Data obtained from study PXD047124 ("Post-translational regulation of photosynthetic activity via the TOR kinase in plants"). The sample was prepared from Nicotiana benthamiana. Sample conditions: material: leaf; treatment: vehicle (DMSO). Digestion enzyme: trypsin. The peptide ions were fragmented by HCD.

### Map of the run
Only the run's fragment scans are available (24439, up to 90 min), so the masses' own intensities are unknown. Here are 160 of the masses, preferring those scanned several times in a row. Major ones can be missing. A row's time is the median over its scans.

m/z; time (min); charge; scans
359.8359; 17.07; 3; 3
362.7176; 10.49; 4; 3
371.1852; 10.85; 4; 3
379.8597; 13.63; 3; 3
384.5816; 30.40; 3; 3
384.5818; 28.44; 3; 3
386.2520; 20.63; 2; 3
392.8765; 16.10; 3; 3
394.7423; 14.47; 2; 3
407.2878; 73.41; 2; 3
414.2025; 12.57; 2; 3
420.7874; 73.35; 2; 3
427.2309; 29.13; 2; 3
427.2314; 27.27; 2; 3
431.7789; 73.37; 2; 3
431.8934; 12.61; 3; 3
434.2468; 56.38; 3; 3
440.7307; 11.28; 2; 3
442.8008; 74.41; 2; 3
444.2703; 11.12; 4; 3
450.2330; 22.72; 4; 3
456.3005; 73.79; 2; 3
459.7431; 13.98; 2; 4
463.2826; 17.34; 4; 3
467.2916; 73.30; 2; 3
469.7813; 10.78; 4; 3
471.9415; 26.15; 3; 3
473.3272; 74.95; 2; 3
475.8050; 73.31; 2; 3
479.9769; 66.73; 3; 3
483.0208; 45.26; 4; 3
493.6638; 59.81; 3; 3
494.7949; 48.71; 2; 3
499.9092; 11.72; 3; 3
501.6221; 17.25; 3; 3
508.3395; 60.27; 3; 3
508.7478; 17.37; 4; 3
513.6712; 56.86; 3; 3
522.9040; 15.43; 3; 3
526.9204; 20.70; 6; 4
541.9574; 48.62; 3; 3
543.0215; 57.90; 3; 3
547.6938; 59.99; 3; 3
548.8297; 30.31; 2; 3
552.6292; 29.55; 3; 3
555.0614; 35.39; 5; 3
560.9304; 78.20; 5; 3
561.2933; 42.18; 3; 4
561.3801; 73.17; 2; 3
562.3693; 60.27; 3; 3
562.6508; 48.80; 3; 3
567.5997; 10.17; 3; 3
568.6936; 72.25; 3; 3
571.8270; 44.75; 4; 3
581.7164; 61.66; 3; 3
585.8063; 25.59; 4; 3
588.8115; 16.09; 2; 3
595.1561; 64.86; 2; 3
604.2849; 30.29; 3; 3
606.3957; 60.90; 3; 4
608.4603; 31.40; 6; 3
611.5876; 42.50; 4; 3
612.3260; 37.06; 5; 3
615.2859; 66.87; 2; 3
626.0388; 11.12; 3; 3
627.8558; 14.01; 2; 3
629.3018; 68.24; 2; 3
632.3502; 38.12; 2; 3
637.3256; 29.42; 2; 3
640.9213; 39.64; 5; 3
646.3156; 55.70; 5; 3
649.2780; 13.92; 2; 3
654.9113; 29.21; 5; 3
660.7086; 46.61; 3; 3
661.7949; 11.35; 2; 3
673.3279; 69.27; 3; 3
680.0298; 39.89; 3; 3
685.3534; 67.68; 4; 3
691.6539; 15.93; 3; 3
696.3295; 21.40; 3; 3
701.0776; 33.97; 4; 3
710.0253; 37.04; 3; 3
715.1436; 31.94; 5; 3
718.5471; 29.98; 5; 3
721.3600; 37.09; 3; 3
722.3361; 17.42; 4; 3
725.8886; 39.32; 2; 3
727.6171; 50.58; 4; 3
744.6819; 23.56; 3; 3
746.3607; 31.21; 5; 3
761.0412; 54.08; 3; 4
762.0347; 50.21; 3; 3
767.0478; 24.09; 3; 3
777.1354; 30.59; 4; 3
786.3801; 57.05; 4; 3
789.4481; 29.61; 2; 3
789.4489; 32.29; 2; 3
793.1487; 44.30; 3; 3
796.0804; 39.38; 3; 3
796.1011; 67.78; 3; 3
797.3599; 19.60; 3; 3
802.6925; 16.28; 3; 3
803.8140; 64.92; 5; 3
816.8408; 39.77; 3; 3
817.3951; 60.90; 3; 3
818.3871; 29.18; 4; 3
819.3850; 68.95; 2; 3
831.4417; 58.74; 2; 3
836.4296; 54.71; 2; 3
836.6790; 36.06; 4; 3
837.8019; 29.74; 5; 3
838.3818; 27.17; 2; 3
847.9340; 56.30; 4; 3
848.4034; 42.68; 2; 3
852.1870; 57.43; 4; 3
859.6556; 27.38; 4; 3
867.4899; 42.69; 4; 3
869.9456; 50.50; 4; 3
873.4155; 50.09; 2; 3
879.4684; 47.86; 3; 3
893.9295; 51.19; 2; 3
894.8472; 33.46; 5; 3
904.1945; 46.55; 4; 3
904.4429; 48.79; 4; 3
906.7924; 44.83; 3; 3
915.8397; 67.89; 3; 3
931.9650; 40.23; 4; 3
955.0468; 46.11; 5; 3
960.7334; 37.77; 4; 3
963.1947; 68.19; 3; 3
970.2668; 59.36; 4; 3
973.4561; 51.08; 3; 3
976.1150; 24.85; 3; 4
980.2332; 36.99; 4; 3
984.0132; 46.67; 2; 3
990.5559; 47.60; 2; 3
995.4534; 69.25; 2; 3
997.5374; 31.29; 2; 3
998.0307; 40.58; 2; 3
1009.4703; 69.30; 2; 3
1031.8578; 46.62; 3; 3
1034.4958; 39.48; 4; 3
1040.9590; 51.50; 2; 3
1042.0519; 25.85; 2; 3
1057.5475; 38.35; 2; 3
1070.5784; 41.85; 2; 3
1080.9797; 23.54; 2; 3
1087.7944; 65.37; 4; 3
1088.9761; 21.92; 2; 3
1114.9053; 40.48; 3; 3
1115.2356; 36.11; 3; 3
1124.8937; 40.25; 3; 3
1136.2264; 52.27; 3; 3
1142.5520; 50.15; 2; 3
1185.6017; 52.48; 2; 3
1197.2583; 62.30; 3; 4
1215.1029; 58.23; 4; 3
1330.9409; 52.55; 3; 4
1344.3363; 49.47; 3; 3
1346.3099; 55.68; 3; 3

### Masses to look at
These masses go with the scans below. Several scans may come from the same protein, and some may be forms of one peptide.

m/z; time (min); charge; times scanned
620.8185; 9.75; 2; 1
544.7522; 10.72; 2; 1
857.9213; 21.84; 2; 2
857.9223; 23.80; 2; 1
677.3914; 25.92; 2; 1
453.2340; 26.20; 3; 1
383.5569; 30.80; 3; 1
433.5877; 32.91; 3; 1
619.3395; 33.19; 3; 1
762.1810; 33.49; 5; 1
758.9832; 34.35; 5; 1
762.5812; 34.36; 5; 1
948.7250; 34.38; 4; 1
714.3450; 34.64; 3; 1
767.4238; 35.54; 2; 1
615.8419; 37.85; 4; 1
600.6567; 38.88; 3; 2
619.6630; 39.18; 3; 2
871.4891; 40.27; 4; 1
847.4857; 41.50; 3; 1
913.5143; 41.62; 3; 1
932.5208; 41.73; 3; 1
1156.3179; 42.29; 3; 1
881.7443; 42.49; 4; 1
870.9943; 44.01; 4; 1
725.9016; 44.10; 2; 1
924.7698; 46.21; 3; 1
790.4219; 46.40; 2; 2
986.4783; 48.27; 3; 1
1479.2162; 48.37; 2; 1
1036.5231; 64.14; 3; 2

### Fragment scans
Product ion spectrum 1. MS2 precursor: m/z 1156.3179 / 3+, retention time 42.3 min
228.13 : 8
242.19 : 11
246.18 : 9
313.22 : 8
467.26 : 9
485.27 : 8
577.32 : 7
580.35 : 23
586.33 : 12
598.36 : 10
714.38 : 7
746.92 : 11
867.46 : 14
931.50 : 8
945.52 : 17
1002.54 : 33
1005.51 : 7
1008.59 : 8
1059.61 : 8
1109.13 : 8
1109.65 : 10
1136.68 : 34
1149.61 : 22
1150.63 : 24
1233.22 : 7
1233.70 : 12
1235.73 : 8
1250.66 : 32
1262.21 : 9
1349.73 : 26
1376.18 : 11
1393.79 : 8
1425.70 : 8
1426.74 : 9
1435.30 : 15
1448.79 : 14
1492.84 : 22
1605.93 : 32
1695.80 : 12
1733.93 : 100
Best hit: IGGIGTVPVGRVETGVLKPGMVVTFGPTGLTTEVK (confidence 0.90)
Protein: Elongation factor 1-alpha (P43643, Nicotiana tabacum)
Assigned peaks: 246.18 y2 | 577.32 y5 | 945.52 y9 | 1002.54 y10 | 1149.61 y11 | 1250.66 y12 | 1349.73 y13 | 1448.79 y14 | 1733.93 y17 | 867.46 y17^2 | 931.50 y18^2 | 1435.30 y28^2 | 228.13 b3 | 598.36 b7 | 1235.73 b13 | 1393.79 b15 | 1492.84 b16 | 746.92 b16^2 | 1605.93 b17 | 1059.61 b22^2 | 1109.13 b23^2 | 1233.22 b25^2 | 580.35 b7-18 | 1150.63 precursor-17^3 | 242.19 int. LK

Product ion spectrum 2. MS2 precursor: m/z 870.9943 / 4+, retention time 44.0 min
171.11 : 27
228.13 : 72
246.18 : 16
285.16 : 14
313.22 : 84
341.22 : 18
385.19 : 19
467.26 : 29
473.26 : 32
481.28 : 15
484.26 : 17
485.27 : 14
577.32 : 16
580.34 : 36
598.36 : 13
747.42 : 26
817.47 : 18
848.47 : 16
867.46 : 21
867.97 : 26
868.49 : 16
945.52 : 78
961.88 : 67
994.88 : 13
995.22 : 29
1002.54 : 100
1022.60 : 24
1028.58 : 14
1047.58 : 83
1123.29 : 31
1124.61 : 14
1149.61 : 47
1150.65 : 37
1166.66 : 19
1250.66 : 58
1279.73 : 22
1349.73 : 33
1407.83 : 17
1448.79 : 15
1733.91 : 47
Best hit: IGGIGTVPVGRVETGVLKPGMLVTFGPTGLTTEVK (confidence 0.90)
Protein: a variant or close relative of Elongation factor 1-alpha (P43643, Nicotiana tabacum)
Assigned peaks: 246.18 y2 | 577.32 y5 | 747.42 y7 | 848.47 y8 | 945.52 y9 | 473.26 y9^2 | 1002.54 y10 | 1149.61 y11 | 1250.66 y12 | 1349.73 y13 | 961.88 y28^3 | 1028.58 y30^3 | 1047.58 y31^3 | 1123.29 y34^3 | 171.11 b2 | 228.13 b3 | 341.22 b4 | 598.36 b7 | 481.28 b6-18 | 580.34 b7-18 | 313.22 a4 | 285.16 int. GGIG

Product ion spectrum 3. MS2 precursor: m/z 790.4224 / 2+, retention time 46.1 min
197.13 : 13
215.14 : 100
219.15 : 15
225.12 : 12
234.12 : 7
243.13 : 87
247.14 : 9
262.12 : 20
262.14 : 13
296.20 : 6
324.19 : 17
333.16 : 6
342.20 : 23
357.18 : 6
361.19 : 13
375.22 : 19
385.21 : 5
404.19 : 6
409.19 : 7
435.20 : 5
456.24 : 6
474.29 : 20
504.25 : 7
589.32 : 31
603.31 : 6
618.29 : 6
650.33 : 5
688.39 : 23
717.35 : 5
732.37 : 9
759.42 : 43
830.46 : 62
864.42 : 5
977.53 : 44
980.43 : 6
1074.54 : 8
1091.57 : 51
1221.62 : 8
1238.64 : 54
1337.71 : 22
Best hit: EIVFNFAAVDVLDK (confidence 0.99)
Protein: Ribulose bisphosphate carboxylase large chain (rbcL, Q3C1J4, Nicotiana sylvestris)
Assigned peaks: 262.14 y2 | 375.22 y3 | 474.29 y4 | 589.32 y5 | 688.39 y6 | 759.42 y7 | 830.46 y8 | 977.53 y9 | 1091.57 y10 | 1238.64 y11 | 1337.71 y12 | 243.13 b2 | 342.20 b3 | 603.31 b5 | 1074.54 y10-17 | 1221.62 y11-17 | 225.12 b2-18 | 324.19 b3-18 | 732.37 b6-18 | 215.14 a2 | 219.15 int. VF-28 | 234.12 int. FN-28 | 247.14 int. VF | 262.12 int. FN | 333.16 int. NFA | 357.18 int. AAVD | 361.19 int. VFN | 385.21 int. AVDV | 404.19 int. NFAA | 409.19 int. FNF

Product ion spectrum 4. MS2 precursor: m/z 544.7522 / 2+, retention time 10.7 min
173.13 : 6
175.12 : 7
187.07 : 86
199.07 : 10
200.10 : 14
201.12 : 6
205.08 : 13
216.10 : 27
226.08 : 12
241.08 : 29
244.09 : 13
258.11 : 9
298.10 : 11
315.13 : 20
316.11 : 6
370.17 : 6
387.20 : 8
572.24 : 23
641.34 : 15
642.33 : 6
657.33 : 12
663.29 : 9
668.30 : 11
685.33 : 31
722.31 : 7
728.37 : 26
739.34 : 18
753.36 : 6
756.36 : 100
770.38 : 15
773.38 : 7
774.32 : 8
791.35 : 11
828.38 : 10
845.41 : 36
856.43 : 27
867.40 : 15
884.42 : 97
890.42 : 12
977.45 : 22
Best hit: NEGRDLAQEG (confidence 0.99)
Protein: Ribulose bisphosphate carboxylase large chain (rbcL, Q3C1J4, Nicotiana sylvestris)
Assigned peaks: 205.08 y2 | 845.41 y8 | 244.09 b2 | 572.24 b5 | 685.33 b6 | 756.36 b7 | 884.42 b8 | 187.07 y2-18 | 315.13 y3-18 | 316.11 y3-17 | 770.38 y7-18 | 828.38 y8-17 | 226.08 b2-18 | 668.30 b6-17 | 739.34 b7-17 | 370.17 b7-17^2 | 867.40 b8-17 | 216.10 a2 | 657.33 a6 | 728.37 a7 | 856.43 a8 | 200.10 int. AQ | 258.11 int. QE

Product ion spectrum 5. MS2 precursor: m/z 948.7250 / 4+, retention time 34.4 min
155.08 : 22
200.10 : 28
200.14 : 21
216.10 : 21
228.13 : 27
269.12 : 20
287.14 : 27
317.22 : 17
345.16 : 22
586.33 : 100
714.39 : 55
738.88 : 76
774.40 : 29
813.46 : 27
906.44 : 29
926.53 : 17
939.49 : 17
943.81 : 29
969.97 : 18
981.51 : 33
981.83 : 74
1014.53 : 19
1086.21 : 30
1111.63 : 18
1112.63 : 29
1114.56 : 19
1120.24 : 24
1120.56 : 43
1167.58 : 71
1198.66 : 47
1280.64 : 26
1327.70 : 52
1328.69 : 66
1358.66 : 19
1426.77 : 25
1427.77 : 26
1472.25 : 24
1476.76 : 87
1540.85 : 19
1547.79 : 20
Best hit: GAASFTSQVIIMNHPGQIGNGYAPVLDC[Carbamidomethyl]HTSHIAVK with an M+1 precursor (confidence 0.80)
Protein: Elongation factor 1-alpha (P43643, Nicotiana tabacum), if the peptide is right
Assigned peaks: 317.22 y3 | 1280.64 y11 | 1476.76 y13 | 738.88 y13^2 | 1547.79 y14 | 774.40 y14^2 | 969.97 y18^2 | 1358.66 y25^2 | 943.81 y26^3 | 981.51 y27^3 | 1014.53 y28^3 | 1086.21 y30^3 | 200.10 b3 | 287.14 b4 | 269.12 b4-18 | 155.08 int. PG | 200.14 int. QV-28 | 216.10 int. SQ | 228.13 int. QV

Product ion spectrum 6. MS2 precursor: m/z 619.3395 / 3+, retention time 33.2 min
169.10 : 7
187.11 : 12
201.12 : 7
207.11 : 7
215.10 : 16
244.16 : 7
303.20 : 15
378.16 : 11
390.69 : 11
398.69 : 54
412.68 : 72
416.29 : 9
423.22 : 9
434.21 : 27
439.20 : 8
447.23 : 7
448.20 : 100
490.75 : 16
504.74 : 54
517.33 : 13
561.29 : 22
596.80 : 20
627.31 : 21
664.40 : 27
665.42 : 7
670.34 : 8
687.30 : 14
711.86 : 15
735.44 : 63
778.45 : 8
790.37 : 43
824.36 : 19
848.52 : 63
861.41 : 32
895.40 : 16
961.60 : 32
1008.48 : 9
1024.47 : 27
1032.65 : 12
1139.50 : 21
Best hit: DGQTREHALLAFTLGVK (confidence 0.99)
Protein: Elongation factor 1-alpha (P43643, Nicotiana tabacum)
Assigned peaks: 303.20 y3 | 416.29 y4 | 517.33 y5 | 664.40 y6 | 735.44 y7 | 848.52 y8 | 961.60 y9 | 1032.65 y10 | 778.45 y14^2 | 687.30 b6 | 824.36 b7 | 412.68 b7^2 | 895.40 b8 | 448.20 b8^2 | 1008.48 b9 | 504.74 b9^2 | 561.29 b10^2 | 596.80 b11^2 | 670.34 b12^2 | 439.20 b8-18^2 | 711.86 b13-18^2

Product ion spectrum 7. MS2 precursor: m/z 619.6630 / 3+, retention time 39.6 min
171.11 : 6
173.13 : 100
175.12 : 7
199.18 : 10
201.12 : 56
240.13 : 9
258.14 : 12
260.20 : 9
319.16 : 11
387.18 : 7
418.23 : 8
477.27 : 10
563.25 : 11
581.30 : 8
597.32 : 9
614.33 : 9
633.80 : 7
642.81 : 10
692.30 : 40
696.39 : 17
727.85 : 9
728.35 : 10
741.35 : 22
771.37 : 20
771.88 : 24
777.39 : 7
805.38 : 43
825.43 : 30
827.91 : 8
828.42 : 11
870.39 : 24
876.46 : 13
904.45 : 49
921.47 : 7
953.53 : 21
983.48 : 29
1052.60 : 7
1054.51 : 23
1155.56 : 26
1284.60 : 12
Best hit: [Carbamidomethyl]-ARYDEIVKEVSSYLK (confidence 0.55); alternatively ARYD[Carbamidomethyl]EIVKEVSSYLK (confidence 0.10)
Positional isomers that this scan does not fully resolve.
Protein: Elongation factor 1-alpha (P43643, Nicotiana tabacum), if the peptide is right
Assigned peaks for the leading candidate: 260.20 y2 | 597.32 y5 | 696.39 y6 | 825.43 y7 | 953.53 y8 | 477.27 y8^2 | 1052.60 y9 | 563.25 b4 | 692.30 b5 | 805.38 b6 | 904.45 b7 | 581.30 b9^2 | 777.39 a6 | 876.46 a7

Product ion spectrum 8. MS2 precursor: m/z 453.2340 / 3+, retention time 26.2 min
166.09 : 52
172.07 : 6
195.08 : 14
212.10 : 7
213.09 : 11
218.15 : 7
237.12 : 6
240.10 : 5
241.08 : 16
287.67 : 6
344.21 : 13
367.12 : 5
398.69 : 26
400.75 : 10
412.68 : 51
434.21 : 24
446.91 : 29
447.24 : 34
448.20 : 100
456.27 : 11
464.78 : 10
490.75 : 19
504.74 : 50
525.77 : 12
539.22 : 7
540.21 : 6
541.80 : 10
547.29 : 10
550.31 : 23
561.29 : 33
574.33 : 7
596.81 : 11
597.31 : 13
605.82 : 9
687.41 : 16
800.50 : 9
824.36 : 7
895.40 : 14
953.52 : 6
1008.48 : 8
Compared with scan 6, this peptide measures about 498.32 Da lighter. Recurring here: that scan's b7, b7^2, b8, b8^2, b9, b9^2, b10^2 and b11^2. Shifted by that mass: that scan's y6 to 166.09 (y1 here), y7 to 237.12 (y2 here).
Best hit: DGQTREHALLAF (confidence 0.85)
Protein: Elongation factor 1-alpha (P43643, Nicotiana tabacum)
Assigned peaks: 166.09 y1 | 237.12 y2 | 824.36 b7 | 412.68 b7^2 | 895.40 b8 | 448.20 b8^2 | 1008.48 b9 | 504.74 b9^2 | 561.29 b10^2 | 596.81 b11^2 | 597.31 b11^2+i

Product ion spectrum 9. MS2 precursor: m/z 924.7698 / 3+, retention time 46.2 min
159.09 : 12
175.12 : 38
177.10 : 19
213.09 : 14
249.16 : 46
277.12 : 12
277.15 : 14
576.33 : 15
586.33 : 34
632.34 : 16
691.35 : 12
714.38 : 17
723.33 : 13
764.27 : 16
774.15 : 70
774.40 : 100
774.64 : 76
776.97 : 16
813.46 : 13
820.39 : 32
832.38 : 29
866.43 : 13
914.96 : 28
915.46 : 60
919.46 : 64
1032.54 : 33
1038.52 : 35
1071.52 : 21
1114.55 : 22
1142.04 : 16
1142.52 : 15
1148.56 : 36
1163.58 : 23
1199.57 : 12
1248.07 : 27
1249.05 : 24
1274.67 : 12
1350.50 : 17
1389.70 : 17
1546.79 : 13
Best hit: YLPDGSYEDWGVDELIVEDSWKR with an M+1 precursor (confidence 0.99)
Protein: DNA-directed RNA polymerases II and V subunit 6B-like (LOC104215280, A0A1U7V586, Nicotiana sylvestris)
Assigned peaks: 175.12 y1 | 576.33 y4 | 691.35 y5 | 820.39 y6 | 919.46 y7 | 1032.54 y8 | 1274.67 y10 | 1389.70 y11 | 866.43 y14^2 | 1142.04 y19^2 | 1199.57 y20^2 | 1248.07 y21^2 | 832.38 y21^3 | 277.15 b2 | 914.96 y15-18^2 | 249.16 a2 | 159.09 Imm-W | 915.46 y15-18^2+i

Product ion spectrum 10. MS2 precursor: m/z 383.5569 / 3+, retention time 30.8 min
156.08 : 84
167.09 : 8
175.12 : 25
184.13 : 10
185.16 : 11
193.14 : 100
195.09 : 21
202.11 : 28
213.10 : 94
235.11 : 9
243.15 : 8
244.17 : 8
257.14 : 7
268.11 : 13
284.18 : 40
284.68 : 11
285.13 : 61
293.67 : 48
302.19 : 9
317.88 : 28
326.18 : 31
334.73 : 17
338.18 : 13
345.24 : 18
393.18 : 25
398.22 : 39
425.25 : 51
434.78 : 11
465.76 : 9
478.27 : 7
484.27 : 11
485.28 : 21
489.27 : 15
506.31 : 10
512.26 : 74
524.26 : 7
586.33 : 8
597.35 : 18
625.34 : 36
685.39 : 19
Best hit: FHINIVVIGH (confidence 0.99)
Protein: Elongation factor 1-alpha (P43643, Nicotiana tabacum)
Assigned peaks: 156.08 y1 | 213.10 y2 | 326.18 y3 | 425.25 y4 | 285.13 b2 | 398.22 b3 | 512.26 b4 | 625.34 b5 | 195.09 y2-18 | 257.14 a2 | 484.27 a4 | 597.35 a5 | 478.27 int. HINI

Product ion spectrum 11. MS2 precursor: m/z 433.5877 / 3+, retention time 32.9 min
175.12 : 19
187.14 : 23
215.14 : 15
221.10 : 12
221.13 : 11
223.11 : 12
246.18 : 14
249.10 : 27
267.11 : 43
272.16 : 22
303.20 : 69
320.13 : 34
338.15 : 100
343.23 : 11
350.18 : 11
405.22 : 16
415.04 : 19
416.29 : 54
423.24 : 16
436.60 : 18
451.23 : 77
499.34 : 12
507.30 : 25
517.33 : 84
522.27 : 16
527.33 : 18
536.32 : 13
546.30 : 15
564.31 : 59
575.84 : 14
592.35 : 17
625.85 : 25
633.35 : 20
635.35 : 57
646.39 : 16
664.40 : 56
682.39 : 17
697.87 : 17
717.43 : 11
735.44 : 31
Compared with scan 6, this peptide measures about 557.26 Da lighter. Recurring here: that scan's y3, y4, y5, y6 and y7. Moved by the same mass: scan 6's b7 to 267.11 (b2 here), b8 to 338.15 (b3 here), b9 to 451.23 (b4 here).
Best hit: EHALLAFTLGVK (confidence 0.99)
Protein: Elongation factor 1-alpha (P43643, Nicotiana tabacum)
Assigned peaks: 246.18 y2 | 303.20 y3 | 416.29 y4 | 517.33 y5 | 664.40 y6 | 735.44 y7 | 267.11 b2 | 338.15 b3 | 451.23 b4 | 564.31 b5 | 635.35 b6 | 646.39 y6-18 | 717.43 y7-18 | 249.10 b2-18 | 320.13 b3-18 | 546.30 b5-18 | 423.24 a4 | 187.14 int. TL-28 | 215.14 int. TL | 272.16 int. TLG

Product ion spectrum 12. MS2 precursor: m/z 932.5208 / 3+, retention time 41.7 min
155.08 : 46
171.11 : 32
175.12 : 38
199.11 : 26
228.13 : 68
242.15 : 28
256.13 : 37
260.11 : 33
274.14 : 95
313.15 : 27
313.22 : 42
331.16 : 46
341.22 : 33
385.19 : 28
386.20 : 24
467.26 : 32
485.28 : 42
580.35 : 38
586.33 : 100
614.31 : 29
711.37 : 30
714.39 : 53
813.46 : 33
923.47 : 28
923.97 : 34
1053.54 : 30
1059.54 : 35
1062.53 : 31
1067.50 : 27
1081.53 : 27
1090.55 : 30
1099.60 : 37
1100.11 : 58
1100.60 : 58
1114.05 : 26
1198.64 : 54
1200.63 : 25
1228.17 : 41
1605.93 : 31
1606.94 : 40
Relative to scan 1, this peptide measures about 671.39 Da lighter. Recurring here: scan 1's b3 and b17. Shifted by that mass, divided by the ion's charge: scan 1's y9 to 274.14 (y3 here), y10 to 331.16 (y4 here), y17 to 1062.53 (y11 here), y28^2 to 1099.60 (y22^2 here).
Best hit: IGGIGTVPVGRVETGVLKPGMVVTFGPTG (confidence 0.90)
Protein: Elongation factor 1-alpha (P43643, Nicotiana tabacum)
Assigned peaks: 274.14 y3 | 331.16 y4 | 1062.53 y11 | 1099.60 y22^2 | 1228.17 y25^2 | 171.11 b2 | 228.13 b3 | 341.22 b4 | 1605.93 b17 | 256.13 y3-18 | 313.15 y4-18 | 580.35 b7-18 | 313.22 a4 | 385.19 int. PGMV | 1606.94 b17+i

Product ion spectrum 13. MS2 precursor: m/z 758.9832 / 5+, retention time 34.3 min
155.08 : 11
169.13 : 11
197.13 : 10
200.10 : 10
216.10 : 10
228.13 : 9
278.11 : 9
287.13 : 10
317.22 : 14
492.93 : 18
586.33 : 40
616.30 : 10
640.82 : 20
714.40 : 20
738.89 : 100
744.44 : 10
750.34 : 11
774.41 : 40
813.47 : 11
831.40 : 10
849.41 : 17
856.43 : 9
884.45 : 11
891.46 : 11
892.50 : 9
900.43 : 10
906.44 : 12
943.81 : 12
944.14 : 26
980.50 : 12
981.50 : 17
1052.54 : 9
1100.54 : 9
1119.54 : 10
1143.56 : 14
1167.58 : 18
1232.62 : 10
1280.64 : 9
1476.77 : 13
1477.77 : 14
Best hit: GAASFTSQVIIMNHPGQIGNGYAPVLDC[Carbamidomethyl]HTSHIAVK (confidence 0.90)
Protein: Elongation factor 1-alpha (P43643, Nicotiana tabacum)
Assigned peaks: 317.22 y3 | 892.50 y8 | 1052.54 y9 | 1167.58 y10 | 1280.64 y11 | 640.82 y11^2 | 1476.77 y13 | 738.89 y13^2 | 492.93 y13^3 | 774.41 y14^2 | 884.45 y16^2 | 943.81 y26^3 | 981.50 y27^3 | 200.10 b3 | 287.13 b4 | 750.34 b8 | 849.41 b9 | 831.40 b9-18 | 155.08 int. PG | 169.13 int. PV-28 | 197.13 int. PV | 216.10 int. SQ | 228.13 int. QV | 944.14 y26^3+i | 1477.77 y13+i

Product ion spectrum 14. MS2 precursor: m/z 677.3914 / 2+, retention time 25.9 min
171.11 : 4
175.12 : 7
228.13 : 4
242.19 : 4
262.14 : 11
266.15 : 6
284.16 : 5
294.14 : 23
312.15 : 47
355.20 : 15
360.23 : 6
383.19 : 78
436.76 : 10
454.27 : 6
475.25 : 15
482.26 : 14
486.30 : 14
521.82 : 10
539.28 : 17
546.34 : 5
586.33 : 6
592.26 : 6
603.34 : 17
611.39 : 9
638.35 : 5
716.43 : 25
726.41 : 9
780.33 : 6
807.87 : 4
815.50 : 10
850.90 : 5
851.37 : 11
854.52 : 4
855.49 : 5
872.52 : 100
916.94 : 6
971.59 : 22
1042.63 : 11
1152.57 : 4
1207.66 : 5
Best hit: [Gln->pyro-Glu]-QTVAVGVIKNVDK (confidence 0.99)
Protein: Elongation factor 1-alpha (P43643, Nicotiana tabacum)
Assigned peaks: 262.14 y2 | 475.25 y4 | 603.34 y5 | 716.43 y6 | 815.50 y7 | 872.52 y8 | 436.76 y8^2 | 971.59 y9 | 486.30 y9^2 | 1042.63 y10 | 521.82 y10^2 | 312.15 b3 | 383.19 b4 | 482.26 b5 | 539.28 b6 | 638.35 b7 | 1207.66 b12 | 855.49 y8-17 | 294.14 b3-18 | 284.16 a3 | 355.20 a4 | 454.27 a5 | 171.11 int. VA | 228.13 int. AVG | 242.19 int. IK

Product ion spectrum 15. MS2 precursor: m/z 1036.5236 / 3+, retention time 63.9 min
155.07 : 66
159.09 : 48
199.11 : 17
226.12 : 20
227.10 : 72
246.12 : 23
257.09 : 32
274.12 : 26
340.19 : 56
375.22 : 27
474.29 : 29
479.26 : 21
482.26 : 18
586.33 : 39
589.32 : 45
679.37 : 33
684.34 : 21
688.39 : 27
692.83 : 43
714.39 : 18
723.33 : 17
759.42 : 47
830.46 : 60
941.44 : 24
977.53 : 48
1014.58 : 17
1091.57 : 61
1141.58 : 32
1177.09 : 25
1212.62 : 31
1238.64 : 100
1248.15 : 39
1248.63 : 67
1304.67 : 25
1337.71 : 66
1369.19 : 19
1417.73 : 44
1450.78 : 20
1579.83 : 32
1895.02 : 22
Compared with scan 3, the neutral mass is about 1527.72 Da heavier. The peaks in common include that scan's y5, y6, y7, y8, y9, y10, y11 and y12.
Best hit: WSPELAAAC[Carbamidomethyl]EVWKEIVFNFAAVDVLDK (confidence 0.99)
Protein: Ribulose bisphosphate carboxylase large chain (rbcL, Q3C1J4, Nicotiana sylvestris)
Assigned peaks: 375.22 y3 | 474.29 y4 | 589.32 y5 | 688.39 y6 | 759.42 y7 | 830.46 y8 | 977.53 y9 | 1091.57 y10 | 1238.64 y11 | 1337.71 y12 | 1450.78 y13 | 1579.83 y14 | 1141.58 y19^2 | 1177.09 y20^2 | 1212.62 y21^2 | 1248.15 y22^2 | 1304.67 y23^2 | 1369.19 y24^2 | 1417.73 y25^2 | 274.12 b2 | 684.34 b6 | 246.12 a2 | 199.11 int. PE-28 | 227.10 int. PE | 340.19 int. PEL | 482.26 int. PELAA | 159.09 Imm-W

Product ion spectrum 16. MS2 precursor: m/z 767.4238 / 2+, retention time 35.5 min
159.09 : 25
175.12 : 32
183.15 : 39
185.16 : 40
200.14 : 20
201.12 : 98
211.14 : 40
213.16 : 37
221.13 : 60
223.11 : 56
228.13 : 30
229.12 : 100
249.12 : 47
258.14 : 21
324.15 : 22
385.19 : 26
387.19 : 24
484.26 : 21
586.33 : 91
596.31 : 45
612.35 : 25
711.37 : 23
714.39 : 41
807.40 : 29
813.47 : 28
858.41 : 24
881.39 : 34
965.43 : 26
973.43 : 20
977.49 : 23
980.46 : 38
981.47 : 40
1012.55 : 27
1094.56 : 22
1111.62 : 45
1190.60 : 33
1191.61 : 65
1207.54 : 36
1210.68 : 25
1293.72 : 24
Best hit: VETGVLKPGMVVTFG (confidence 0.99)
Protein: Elongation factor 1-alpha (P43643, Nicotiana tabacum)
Assigned peaks: 223.11 y2 | 324.15 y3 | 807.40 y8 | 229.12 b2 | 387.19 b4 | 1012.55 b10 | 1111.62 b11 | 1210.68 b12 | 1293.72 b13-18 | 201.12 a2 | 258.14 int. TGV | 385.19 int. PGMV

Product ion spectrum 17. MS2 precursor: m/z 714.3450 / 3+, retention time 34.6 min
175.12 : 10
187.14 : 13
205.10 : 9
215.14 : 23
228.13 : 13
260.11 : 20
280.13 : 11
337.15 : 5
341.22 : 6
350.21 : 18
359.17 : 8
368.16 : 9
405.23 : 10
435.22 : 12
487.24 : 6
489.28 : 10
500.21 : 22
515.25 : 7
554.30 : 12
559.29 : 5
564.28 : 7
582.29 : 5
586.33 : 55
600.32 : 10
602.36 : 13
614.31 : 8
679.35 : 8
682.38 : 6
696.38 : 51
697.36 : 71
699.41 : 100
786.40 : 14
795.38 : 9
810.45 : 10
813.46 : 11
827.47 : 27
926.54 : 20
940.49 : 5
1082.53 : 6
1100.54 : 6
Best hit: no reliable match

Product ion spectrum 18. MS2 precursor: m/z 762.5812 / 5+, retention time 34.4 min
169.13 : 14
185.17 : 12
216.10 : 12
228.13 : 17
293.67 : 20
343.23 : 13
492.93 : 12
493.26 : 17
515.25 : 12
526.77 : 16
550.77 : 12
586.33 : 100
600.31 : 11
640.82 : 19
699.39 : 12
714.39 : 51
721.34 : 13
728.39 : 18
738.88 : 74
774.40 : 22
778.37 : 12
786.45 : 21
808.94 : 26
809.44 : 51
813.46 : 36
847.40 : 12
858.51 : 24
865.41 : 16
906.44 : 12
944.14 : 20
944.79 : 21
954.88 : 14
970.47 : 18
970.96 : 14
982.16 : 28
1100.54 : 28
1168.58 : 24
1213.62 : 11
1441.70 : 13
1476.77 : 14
Best hit: GASSFTSQVIIMNHPGQIGN[Deamidated]GYAPVLDC[Carbamidomethyl]HTSHIAVK with an M+1 precursor (confidence 0.75); alternatively GASSFTSQVIIMNHPGQIGNGYAPVLDC[Carbamidomethyl]HTSHIAVK with an M+2 precursor (confidence 0.15)
The extra dalton could be deamidation or an isotope peak.
Protein: a variant or close relative of Elongation factor 1-alpha (P43643, Nicotiana tabacum)
Assigned peaks for the leading candidate: 526.77 y9^2 | 640.82 y11^2 | 1476.77 y13 | 738.88 y13^2 | 492.93 y13^3 | 774.40 y14^2 | 970.47 y18^2 | 906.44 y25^3 | 944.14 y26^3 | 216.10 b3 | 865.41 b9 | 847.40 b9-18 | 493.26 y13^3+i

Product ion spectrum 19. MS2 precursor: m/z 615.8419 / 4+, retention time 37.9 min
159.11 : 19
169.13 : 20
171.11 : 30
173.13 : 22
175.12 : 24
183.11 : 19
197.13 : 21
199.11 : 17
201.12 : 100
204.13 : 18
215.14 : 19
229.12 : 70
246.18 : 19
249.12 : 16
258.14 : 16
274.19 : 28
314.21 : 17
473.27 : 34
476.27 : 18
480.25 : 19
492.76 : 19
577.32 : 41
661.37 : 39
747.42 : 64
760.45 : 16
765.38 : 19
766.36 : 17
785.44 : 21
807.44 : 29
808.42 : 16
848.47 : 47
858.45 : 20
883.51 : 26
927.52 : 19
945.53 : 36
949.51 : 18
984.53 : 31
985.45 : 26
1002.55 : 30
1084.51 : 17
Against scan 1, this peptide measures about 1006.59 Da lighter. The peaks in common include that scan's y2, y5, y9 and y10.
Best hit: VETGVLKPGMVVTFGPTGLTTEVK (confidence 0.90)
Protein: Elongation factor 1-alpha (P43643, Nicotiana tabacum)
Assigned peaks: 246.18 y2 | 476.27 y4 | 577.32 y5 | 747.42 y7 | 848.47 y8 | 945.53 y9 | 473.27 y9^2 | 1002.55 y10 | 229.12 b2 | 927.52 y9-18 | 984.53 y10-18 | 858.45 y17-18^2 | 201.12 a2 | 171.11 int. GL | 197.13 int. LT-18 | 199.11 int. PT | 215.14 int. LT | 249.12 int. TF | 258.14 int. TGV

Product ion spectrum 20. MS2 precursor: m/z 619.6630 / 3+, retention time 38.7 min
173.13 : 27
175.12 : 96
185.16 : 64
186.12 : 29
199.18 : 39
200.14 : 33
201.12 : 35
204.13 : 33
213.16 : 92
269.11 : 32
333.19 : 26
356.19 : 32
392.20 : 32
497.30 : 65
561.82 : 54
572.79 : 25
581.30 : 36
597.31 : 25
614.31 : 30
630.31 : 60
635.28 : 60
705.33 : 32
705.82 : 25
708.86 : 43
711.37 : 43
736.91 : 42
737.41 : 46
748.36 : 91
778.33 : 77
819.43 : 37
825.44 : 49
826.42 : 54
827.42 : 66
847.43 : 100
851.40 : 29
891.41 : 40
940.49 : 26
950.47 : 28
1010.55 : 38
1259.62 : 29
Best hit: ARYDEIVK[Carbamidomethyl]EVSSYLK (confidence 0.40)
Protein: Elongation factor 1-alpha (P43643, Nicotiana tabacum), if the peptide is right
Assigned peaks: 597.31 y5 | 825.44 y7 | 1010.55 y8 | 635.28 b5 | 748.36 b6 | 847.43 b7 | 581.30 b9^2 | 572.79 b9-17^2 | 708.86 b12-18^2 | 819.43 a7

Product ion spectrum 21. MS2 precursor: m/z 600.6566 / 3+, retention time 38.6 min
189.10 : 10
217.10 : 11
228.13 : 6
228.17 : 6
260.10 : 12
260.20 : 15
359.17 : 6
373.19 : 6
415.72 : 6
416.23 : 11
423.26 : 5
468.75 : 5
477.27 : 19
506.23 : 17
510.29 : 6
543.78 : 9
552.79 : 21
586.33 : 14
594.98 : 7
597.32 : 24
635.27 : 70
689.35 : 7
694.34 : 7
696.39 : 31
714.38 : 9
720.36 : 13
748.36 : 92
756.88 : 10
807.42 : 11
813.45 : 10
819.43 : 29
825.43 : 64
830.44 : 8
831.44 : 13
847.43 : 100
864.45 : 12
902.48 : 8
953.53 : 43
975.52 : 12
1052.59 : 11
Best hit: ARYDEIVKEVSSYLK (confidence 0.99)
Protein: Elongation factor 1-alpha (P43643, Nicotiana tabacum)
Assigned peaks: 260.20 y2 | 423.26 y3 | 510.29 y4 | 597.32 y5 | 696.39 y6 | 825.43 y7 | 953.53 y8 | 477.27 y8^2 | 1052.59 y9 | 506.23 b4 | 635.27 b5 | 748.36 b6 | 847.43 b7 | 975.52 b8 | 552.79 b9^2 | 689.35 b12^2 | 807.42 y7-18 | 468.75 y8-17^2 | 543.78 b9-18^2 | 720.36 a6 | 819.43 a7 | 228.17 int. VK

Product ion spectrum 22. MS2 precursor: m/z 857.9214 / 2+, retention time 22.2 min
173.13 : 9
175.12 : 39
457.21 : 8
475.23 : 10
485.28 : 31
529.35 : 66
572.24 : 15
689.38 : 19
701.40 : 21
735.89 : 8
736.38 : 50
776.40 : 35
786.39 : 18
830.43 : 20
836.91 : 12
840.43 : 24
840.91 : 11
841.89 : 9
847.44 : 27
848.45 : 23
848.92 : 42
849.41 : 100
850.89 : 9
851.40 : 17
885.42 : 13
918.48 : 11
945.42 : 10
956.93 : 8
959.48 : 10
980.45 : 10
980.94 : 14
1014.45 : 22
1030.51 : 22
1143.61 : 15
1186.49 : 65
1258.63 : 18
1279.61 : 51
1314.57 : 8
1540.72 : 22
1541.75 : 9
Best hit: NEGRDLAQ[Deamidated]EGNEIIR (confidence 0.99)
Protein: Ribulose bisphosphate carboxylase large chain (rbcL, Q3C1J4, Nicotiana sylvestris)
Assigned peaks: 175.12 y1 | 701.40 y6 | 830.43 y7 | 959.48 y8 | 1030.51 y9 | 1143.61 y10 | 1258.63 y11 | 736.38 y13^2 | 457.21 b4 | 572.24 b5 | 885.42 b8 | 1014.45 b9 | 1314.57 b12 | 1540.72 b14 | 848.92 precursor-18^2 | 849.41 precursor-17^2

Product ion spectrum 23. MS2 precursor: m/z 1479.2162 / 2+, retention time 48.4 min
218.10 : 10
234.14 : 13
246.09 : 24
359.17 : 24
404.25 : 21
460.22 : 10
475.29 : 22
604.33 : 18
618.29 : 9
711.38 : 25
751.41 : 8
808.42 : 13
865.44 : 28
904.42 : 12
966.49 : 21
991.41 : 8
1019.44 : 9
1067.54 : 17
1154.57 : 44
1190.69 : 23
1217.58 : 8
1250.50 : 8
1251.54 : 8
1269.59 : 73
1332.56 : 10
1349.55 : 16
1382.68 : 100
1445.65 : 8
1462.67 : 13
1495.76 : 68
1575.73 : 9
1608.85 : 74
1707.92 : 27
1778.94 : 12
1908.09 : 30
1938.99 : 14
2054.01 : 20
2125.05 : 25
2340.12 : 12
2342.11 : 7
Best hit: NMITGTSQADC[Carbamidomethyl]AVLIIDSTTGGFEAGISK (confidence 0.99)
Protein: Elongation factor 1-alpha (P43643, Nicotiana tabacum)
Assigned peaks: 234.14 y2 | 404.25 y4 | 475.29 y5 | 604.33 y6 | 751.41 y7 | 808.42 y8 | 865.44 y9 | 966.49 y10 | 1067.54 y11 | 1154.57 y12 | 1269.59 y13 | 1382.68 y14 | 1495.76 y15 | 1608.85 y16 | 1707.92 y17 | 1778.94 y18 | 1938.99 y19 | 2054.01 y20 | 2125.05 y21 | 2340.12 y23 | 246.09 b2 | 359.17 b3 | 460.22 b4 | 618.29 b6 | 904.42 b9 | 1019.44 b10 | 1250.50 b12 | 1462.67 b14 | 1575.73 b15 | 1332.56 b13-17 | 1445.65 b14-17 | 218.10 a2

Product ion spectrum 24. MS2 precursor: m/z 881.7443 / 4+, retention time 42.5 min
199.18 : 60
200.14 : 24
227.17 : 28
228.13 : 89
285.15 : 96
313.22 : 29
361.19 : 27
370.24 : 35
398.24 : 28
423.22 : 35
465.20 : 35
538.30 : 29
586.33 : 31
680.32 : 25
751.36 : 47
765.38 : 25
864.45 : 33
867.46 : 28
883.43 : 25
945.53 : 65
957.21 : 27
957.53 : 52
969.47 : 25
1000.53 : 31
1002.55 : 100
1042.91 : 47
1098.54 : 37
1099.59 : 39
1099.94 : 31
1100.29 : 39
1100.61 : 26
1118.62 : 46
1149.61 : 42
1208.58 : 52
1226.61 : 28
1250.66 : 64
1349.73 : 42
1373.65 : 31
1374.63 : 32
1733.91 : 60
Best hit: unassigned

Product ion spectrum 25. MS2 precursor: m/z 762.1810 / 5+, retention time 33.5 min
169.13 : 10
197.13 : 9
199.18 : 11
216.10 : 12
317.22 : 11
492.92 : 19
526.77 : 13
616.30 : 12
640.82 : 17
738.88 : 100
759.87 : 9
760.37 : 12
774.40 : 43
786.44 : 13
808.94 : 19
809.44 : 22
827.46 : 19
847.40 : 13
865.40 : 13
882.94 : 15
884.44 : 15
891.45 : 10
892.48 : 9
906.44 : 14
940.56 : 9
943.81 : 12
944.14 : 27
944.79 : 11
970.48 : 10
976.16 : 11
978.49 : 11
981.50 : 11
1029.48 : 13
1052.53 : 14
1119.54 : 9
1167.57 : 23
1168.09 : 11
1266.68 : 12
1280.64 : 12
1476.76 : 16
Best hit: GASSFTSQVIIMNHPGQIGNGYAPVLDC[Carbamidomethyl]HTSHIAVK (confidence 0.90)
Protein: a variant or close relative of Elongation factor 1-alpha (P43643, Nicotiana tabacum)
Assigned peaks: 317.22 y3 | 1052.53 y9 | 526.77 y9^2 | 1280.64 y11 | 640.82 y11^2 | 1476.76 y13 | 738.88 y13^2 | 492.92 y13^3 | 774.40 y14^2 | 884.44 y16^2 | 943.81 y26^3 | 981.50 y27^3 | 216.10 b3 | 865.40 b9 | 978.49 b10 | 847.40 b9-18 | 169.13 int. PV-28 | 197.13 int. PV | 944.14 y26^3+i

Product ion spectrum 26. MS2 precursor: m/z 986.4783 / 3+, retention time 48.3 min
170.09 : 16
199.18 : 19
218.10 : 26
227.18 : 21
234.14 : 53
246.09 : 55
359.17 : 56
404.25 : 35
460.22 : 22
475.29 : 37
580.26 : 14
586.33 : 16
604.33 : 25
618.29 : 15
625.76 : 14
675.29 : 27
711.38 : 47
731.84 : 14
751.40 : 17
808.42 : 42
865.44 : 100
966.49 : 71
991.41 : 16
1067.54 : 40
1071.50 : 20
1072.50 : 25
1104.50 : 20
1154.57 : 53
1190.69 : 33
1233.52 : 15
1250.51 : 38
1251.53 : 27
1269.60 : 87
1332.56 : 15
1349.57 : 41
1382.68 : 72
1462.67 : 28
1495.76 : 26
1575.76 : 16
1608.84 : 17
The same neutral mass as scan 23, at another charge and at about the same time. The peaks in common include that scan's y9, y10, y11, y12, y13, y14, y15 and y16.
Best hit: NMITGTSQADC[Carbamidomethyl]AVLIIDSTTGGFEAGISK (confidence 0.99)
Protein: Elongation factor 1-alpha (P43643, Nicotiana tabacum)
Assigned peaks: 234.14 y2 | 404.25 y4 | 475.29 y5 | 604.33 y6 | 751.40 y7 | 808.42 y8 | 865.44 y9 | 966.49 y10 | 1067.54 y11 | 1154.57 y12 | 1269.60 y13 | 1382.68 y14 | 1495.76 y15 | 1608.84 y16 | 246.09 b2 | 359.17 b3 | 460.22 b4 | 618.29 b6 | 1250.51 b12 | 1349.57 b13 | 1462.67 b14 | 1575.76 b15 | 1332.56 b13-17 | 218.10 a2 | 199.18 int. LI-28 | 227.18 int. LI

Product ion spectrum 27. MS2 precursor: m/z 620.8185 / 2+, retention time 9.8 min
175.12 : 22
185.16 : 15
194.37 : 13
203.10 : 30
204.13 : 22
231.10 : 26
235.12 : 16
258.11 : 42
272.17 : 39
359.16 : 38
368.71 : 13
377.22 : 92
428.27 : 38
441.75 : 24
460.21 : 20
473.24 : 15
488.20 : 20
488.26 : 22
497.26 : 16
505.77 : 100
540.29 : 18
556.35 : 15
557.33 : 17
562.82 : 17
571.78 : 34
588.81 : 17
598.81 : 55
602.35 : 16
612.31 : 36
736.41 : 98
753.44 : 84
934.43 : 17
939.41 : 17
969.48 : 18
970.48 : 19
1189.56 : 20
Best hit: TEQEPVERPR (confidence 0.99)
Protein: DNA-directed RNA polymerases II and V subunit 6B-like (LOC104215280, A0A1U7V586, Nicotiana sylvestris)
Assigned peaks: 175.12 y1 | 272.17 y2 | 428.27 y3 | 753.44 y6 | 377.22 y6^2 | 441.75 y7^2 | 505.77 y8^2 | 231.10 b2 | 359.16 b3 | 488.20 b4 | 540.29 y4-17 | 736.41 y6-17 | 368.71 y6-17^2 | 497.26 y8-17^2 | 203.10 a2 | 612.31 precursor-17^2 | 258.11 int. EQ

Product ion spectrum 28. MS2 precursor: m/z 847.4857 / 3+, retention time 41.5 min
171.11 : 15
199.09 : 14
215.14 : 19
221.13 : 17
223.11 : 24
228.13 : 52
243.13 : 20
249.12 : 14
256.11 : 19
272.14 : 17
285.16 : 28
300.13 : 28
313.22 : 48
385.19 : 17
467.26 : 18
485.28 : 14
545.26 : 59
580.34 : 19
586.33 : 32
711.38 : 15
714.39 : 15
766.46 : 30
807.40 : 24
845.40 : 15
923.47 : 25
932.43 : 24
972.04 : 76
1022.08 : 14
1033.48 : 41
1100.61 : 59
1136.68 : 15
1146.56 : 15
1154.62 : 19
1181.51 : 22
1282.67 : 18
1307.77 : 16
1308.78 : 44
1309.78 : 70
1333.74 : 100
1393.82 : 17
Relative to scan 12, the neutral mass is about 255.11 Da lighter. The peaks in common include that scan's b2 and b3. Moved by the same mass, divided by the ion's charge: scan 12's y22^2 to 972.04 (y19^2 here), y25^2 to 1100.61 (y22^2 here).
Best hit: IGGIGTVPVGRVETGVLKPGMVVTFG (confidence 0.60)
Protein: Elongation factor 1-alpha (P43643, Nicotiana tabacum), if the peptide is right
Assigned peaks: 223.11 y2 | 807.40 y8 | 972.04 y19^2 | 1100.61 y22^2 | 171.11 b2 | 228.13 b3 | 580.34 b7-18 | 285.16 int. GGIG | 385.19 int. PGMV

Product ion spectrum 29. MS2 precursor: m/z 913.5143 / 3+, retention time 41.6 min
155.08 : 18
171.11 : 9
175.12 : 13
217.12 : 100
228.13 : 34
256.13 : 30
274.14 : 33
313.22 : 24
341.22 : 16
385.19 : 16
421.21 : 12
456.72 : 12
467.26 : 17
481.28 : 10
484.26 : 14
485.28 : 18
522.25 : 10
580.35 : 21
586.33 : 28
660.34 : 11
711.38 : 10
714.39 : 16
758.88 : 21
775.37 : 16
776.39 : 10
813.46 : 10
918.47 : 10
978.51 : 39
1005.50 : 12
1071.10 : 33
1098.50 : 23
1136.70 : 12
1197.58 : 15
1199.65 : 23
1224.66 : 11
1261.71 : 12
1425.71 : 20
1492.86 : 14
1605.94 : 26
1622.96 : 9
Relative to scan 12, the neutral mass is about 57.02 Da lighter. The peaks in common include that scan's b2, b3, b4 and b17. Shifted by that mass, divided by the ion's charge: scan 12's y3 to 217.12 (y2 here), y4 to 274.14 (y3 here), y11 to 1005.50 (y10 here), y22^2 to 1071.10 (y21^2 here), y25^2 to 1199.65 (y24^2 here).
Best hit: IGGIGTVPVGRVETGVLKPGMVVTFGPT (confidence 0.90)
Protein: Elongation factor 1-alpha (P43643, Nicotiana tabacum)
Assigned peaks: 217.12 y2 | 274.14 y3 | 421.21 y4 | 522.25 y5 | 1005.50 y10 | 1071.10 y21^2 | 1199.65 y24^2 | 171.11 b2 | 228.13 b3 | 341.22 b4 | 1492.86 b16 | 1605.94 b17 | 1261.71 b26^2 | 256.13 y3-18 | 481.28 b6-18 | 580.35 b7-18 | 313.22 a4 | 155.08 int. PG | 385.19 int. PGMV | 484.26 int. PGMVV

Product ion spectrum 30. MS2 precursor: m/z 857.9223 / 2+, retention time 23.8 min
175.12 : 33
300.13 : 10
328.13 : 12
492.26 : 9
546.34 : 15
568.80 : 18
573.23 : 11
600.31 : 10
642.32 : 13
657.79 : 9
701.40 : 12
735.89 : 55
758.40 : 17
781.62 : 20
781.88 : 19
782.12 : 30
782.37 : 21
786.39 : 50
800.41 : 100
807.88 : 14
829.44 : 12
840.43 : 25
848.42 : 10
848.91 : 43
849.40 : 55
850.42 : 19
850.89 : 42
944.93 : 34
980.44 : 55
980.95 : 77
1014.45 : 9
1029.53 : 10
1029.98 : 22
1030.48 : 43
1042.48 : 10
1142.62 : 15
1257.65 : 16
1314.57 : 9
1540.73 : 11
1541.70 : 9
The same precursor as scan 22, but 2 min later. A modification may sit on another residue here, which would move the fragments between the two sites. Shared peaks include scan 22's b9, b12, b14, y1 and y6.
Best hit: N[Deamidated]EGRDLAQEGNEIIR (confidence 0.99)
Protein: Ribulose bisphosphate carboxylase large chain (rbcL, Q3C1J4, Nicotiana sylvestris)
Assigned peaks: 175.12 y1 | 701.40 y6 | 1029.53 y9 | 1142.62 y10 | 1257.65 y11 | 735.89 y13^2 | 800.41 y14^2 | 573.23 b5 | 1014.45 b9 | 1314.57 b12 | 657.79 b12^2 | 1540.73 b14 | 848.91 precursor-18^2 | 849.40 precursor-17^2

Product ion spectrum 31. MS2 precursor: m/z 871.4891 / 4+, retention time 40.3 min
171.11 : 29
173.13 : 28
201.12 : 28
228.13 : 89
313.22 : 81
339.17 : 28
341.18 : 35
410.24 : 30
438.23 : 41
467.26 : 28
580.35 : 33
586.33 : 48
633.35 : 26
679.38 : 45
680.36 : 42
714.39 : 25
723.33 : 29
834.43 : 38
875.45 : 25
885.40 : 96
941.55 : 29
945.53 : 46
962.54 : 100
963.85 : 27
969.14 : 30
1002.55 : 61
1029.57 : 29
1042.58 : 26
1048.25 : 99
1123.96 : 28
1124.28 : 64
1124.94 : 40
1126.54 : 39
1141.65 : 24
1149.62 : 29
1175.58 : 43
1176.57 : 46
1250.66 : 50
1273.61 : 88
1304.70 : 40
Compared with scan 1, this peptide measures about 16.00 Da heavier. Shared peaks include that scan's b3, y9, y10, y11 and y12. Moved by the same mass, divided by the ion's charge: scan 1's y17^2 to 875.45.
Best hit: IGGIGTVPVGRVETGVLKPGM[Oxidation]VVTFGPTGLTTEVK (confidence 0.90)
Protein: Elongation factor 1-alpha (P43643, Nicotiana tabacum)
Assigned peaks: 945.53 y9 | 1002.55 y10 | 1149.62 y11 | 1250.66 y12 | 875.45 y17^2 | 962.54 y28^3 | 1048.25 y31^3 | 1123.96 y34^3 | 171.11 b2 | 228.13 b3 | 580.35 b7-18 | 1124.28 y34^3+i

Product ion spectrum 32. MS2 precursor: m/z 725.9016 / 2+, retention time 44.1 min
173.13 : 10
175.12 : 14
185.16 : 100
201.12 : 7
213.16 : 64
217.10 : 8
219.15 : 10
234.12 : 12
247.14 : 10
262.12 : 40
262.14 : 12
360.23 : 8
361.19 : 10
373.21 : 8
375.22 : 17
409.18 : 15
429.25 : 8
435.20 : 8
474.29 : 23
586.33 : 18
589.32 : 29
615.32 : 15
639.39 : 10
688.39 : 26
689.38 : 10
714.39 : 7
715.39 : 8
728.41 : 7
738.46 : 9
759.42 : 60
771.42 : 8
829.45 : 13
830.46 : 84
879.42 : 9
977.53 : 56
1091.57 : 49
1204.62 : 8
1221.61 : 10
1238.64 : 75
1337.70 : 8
Compared with scan 3, this peptide measures about 129.04 Da lighter. The peaks in common include that scan's y4, y5, y6, y7, y8, y10, y11 and y12. Moved by the same mass: that scan's b3 to 213.16 (b2 here).
Best hit: IVFNFAAVDVLDK (confidence 0.99)
Protein: Ribulose bisphosphate carboxylase large chain (rbcL, Q3C1J4, Nicotiana sylvestris)
Assigned peaks: 262.14 y2 | 375.22 y3 | 474.29 y4 | 589.32 y5 | 688.39 y6 | 759.42 y7 | 830.46 y8 | 1091.57 y10 | 1238.64 y11 | 1337.70 y12 | 213.16 b2 | 360.23 b3 | 1221.61 y11-17 | 185.16 a2 | 219.15 int. VF-28 | 234.12 int. FN-28 | 247.14 int. VF | 262.12 int. FN | 361.19 int. VFN | 409.18 int. FNF

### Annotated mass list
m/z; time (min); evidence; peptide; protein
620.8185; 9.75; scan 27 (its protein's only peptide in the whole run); TEQEPVERPR; DNA-directed RNA polymerases II and V subunit 6B-like (A0A1U7V586) (rests on one peptide)
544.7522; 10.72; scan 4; NEGRDLAQEG; rbcL
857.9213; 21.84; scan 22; NEGRDLAQ[Deamidated]EGNEIIR; rbcL
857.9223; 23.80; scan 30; N[Deamidated]EGRDLAQEGNEIIR; rbcL
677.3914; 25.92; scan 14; [Gln->pyro-Glu]-QTVAVGVIKNVDK; Elongation factor 1-alpha (P43643)
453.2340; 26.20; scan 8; DGQTREHALLAF; Elongation factor 1-alpha (P43643)
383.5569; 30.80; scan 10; FHINIVVIGH; Elongation factor 1-alpha (P43643)
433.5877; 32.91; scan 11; EHALLAFTLGVK; Elongation factor 1-alpha (P43643)
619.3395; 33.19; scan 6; DGQTREHALLAFTLGVK; Elongation factor 1-alpha (P43643)
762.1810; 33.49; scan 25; GASSFTSQVIIMNHPGQIGNGYAPVLDC[Carbamidomethyl]HTSHIAVK; a variant or close relative of Elongation factor 1-alpha (P43643)
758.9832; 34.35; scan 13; GAASFTSQVIIMNHPGQIGNGYAPVLDC[Carbamidomethyl]HTSHIAVK; Elongation factor 1-alpha (P43643)
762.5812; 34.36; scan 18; GASSFTSQVIIMNHPGQIGN[Deamidated]GYAPVLDC[Carbamidomethyl]HTSHIAVK with an M+1 precursor (uncertain); a variant or close relative of Elongation factor 1-alpha (P43643)
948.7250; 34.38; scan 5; GAASFTSQVIIMNHPGQIGNGYAPVLDC[Carbamidomethyl]HTSHIAVK with an M+1 precursor (uncertain); Elongation factor 1-alpha (P43643), if the peptide is right
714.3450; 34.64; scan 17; unknown; -
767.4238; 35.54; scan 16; VETGVLKPGMVVTFG; Elongation factor 1-alpha (P43643)
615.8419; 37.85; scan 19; VETGVLKPGMVVTFGPTGLTTEVK; Elongation factor 1-alpha (P43643)
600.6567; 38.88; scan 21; ARYDEIVKEVSSYLK; Elongation factor 1-alpha (P43643)
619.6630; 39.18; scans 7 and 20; [Carbamidomethyl]-ARYDEIVKEVSSYLK (uncertain); Elongation factor 1-alpha (P43643), if the peptide is right
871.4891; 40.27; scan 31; IGGIGTVPVGRVETGVLKPGM[Oxidation]VVTFGPTGLTTEVK; Elongation factor 1-alpha (P43643)
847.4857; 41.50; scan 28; IGGIGTVPVGRVETGVLKPGMVVTFG (uncertain); Elongation factor 1-alpha (P43643), if the peptide is right
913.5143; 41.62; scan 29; IGGIGTVPVGRVETGVLKPGMVVTFGPT; Elongation factor 1-alpha (P43643)
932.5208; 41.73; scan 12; IGGIGTVPVGRVETGVLKPGMVVTFGPTG; Elongation factor 1-alpha (P43643)
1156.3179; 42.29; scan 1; IGGIGTVPVGRVETGVLKPGMVVTFGPTGLTTEVK; Elongation factor 1-alpha (P43643)
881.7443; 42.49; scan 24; unknown; -
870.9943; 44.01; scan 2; IGGIGTVPVGRVETGVLKPGMLVTFGPTGLTTEVK; a variant or close relative of Elongation factor 1-alpha (P43643)
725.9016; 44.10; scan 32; IVFNFAAVDVLDK; rbcL
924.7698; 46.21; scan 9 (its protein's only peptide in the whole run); YLPDGSYEDWGVDELIVEDSWKR with an M+1 precursor; DNA-directed RNA polymerases II and V subunit 6B-like (A0A1U7V586) (rests on one peptide)
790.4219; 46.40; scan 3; EIVFNFAAVDVLDK; rbcL
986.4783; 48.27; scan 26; NMITGTSQADC[Carbamidomethyl]AVLIIDSTTGGFEAGISK; Elongation factor 1-alpha (P43643)
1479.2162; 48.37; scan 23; NMITGTSQADC[Carbamidomethyl]AVLIIDSTTGGFEAGISK; Elongation factor 1-alpha (P43643)
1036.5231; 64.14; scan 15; WSPELAAAC[Carbamidomethyl]EVWKEIVFNFAAVDVLDK; rbcL

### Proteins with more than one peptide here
- Scans 1, 2, 6, 8, 10, 11, 12, 13, 14, 16, 18, 19, 21, 23, 25, 26, 29 and 31: 15 peptides of Elongation factor 1-alpha (P43643, Nicotiana tabacum) or of its close relatives. Scans 5, 7, 20 and 28 may belong here too.
- Scans 3, 4, 15, 22, 30 and 32: 5 peptides of Ribulose bisphosphate carboxylase large chain (rbcL, Q3C1J4, Nicotiana sylvestris). These scans cover residues 432-446 and 451-477 of its 477 residues.
- Scans 9 and 27: 2 peptides of DNA-directed RNA polymerases II and V subunit 6B-like (LOC104215280, A0A1U7V586, Nicotiana sylvestris). These scans cover residues 49-58 and 116-138 of its 143 residues.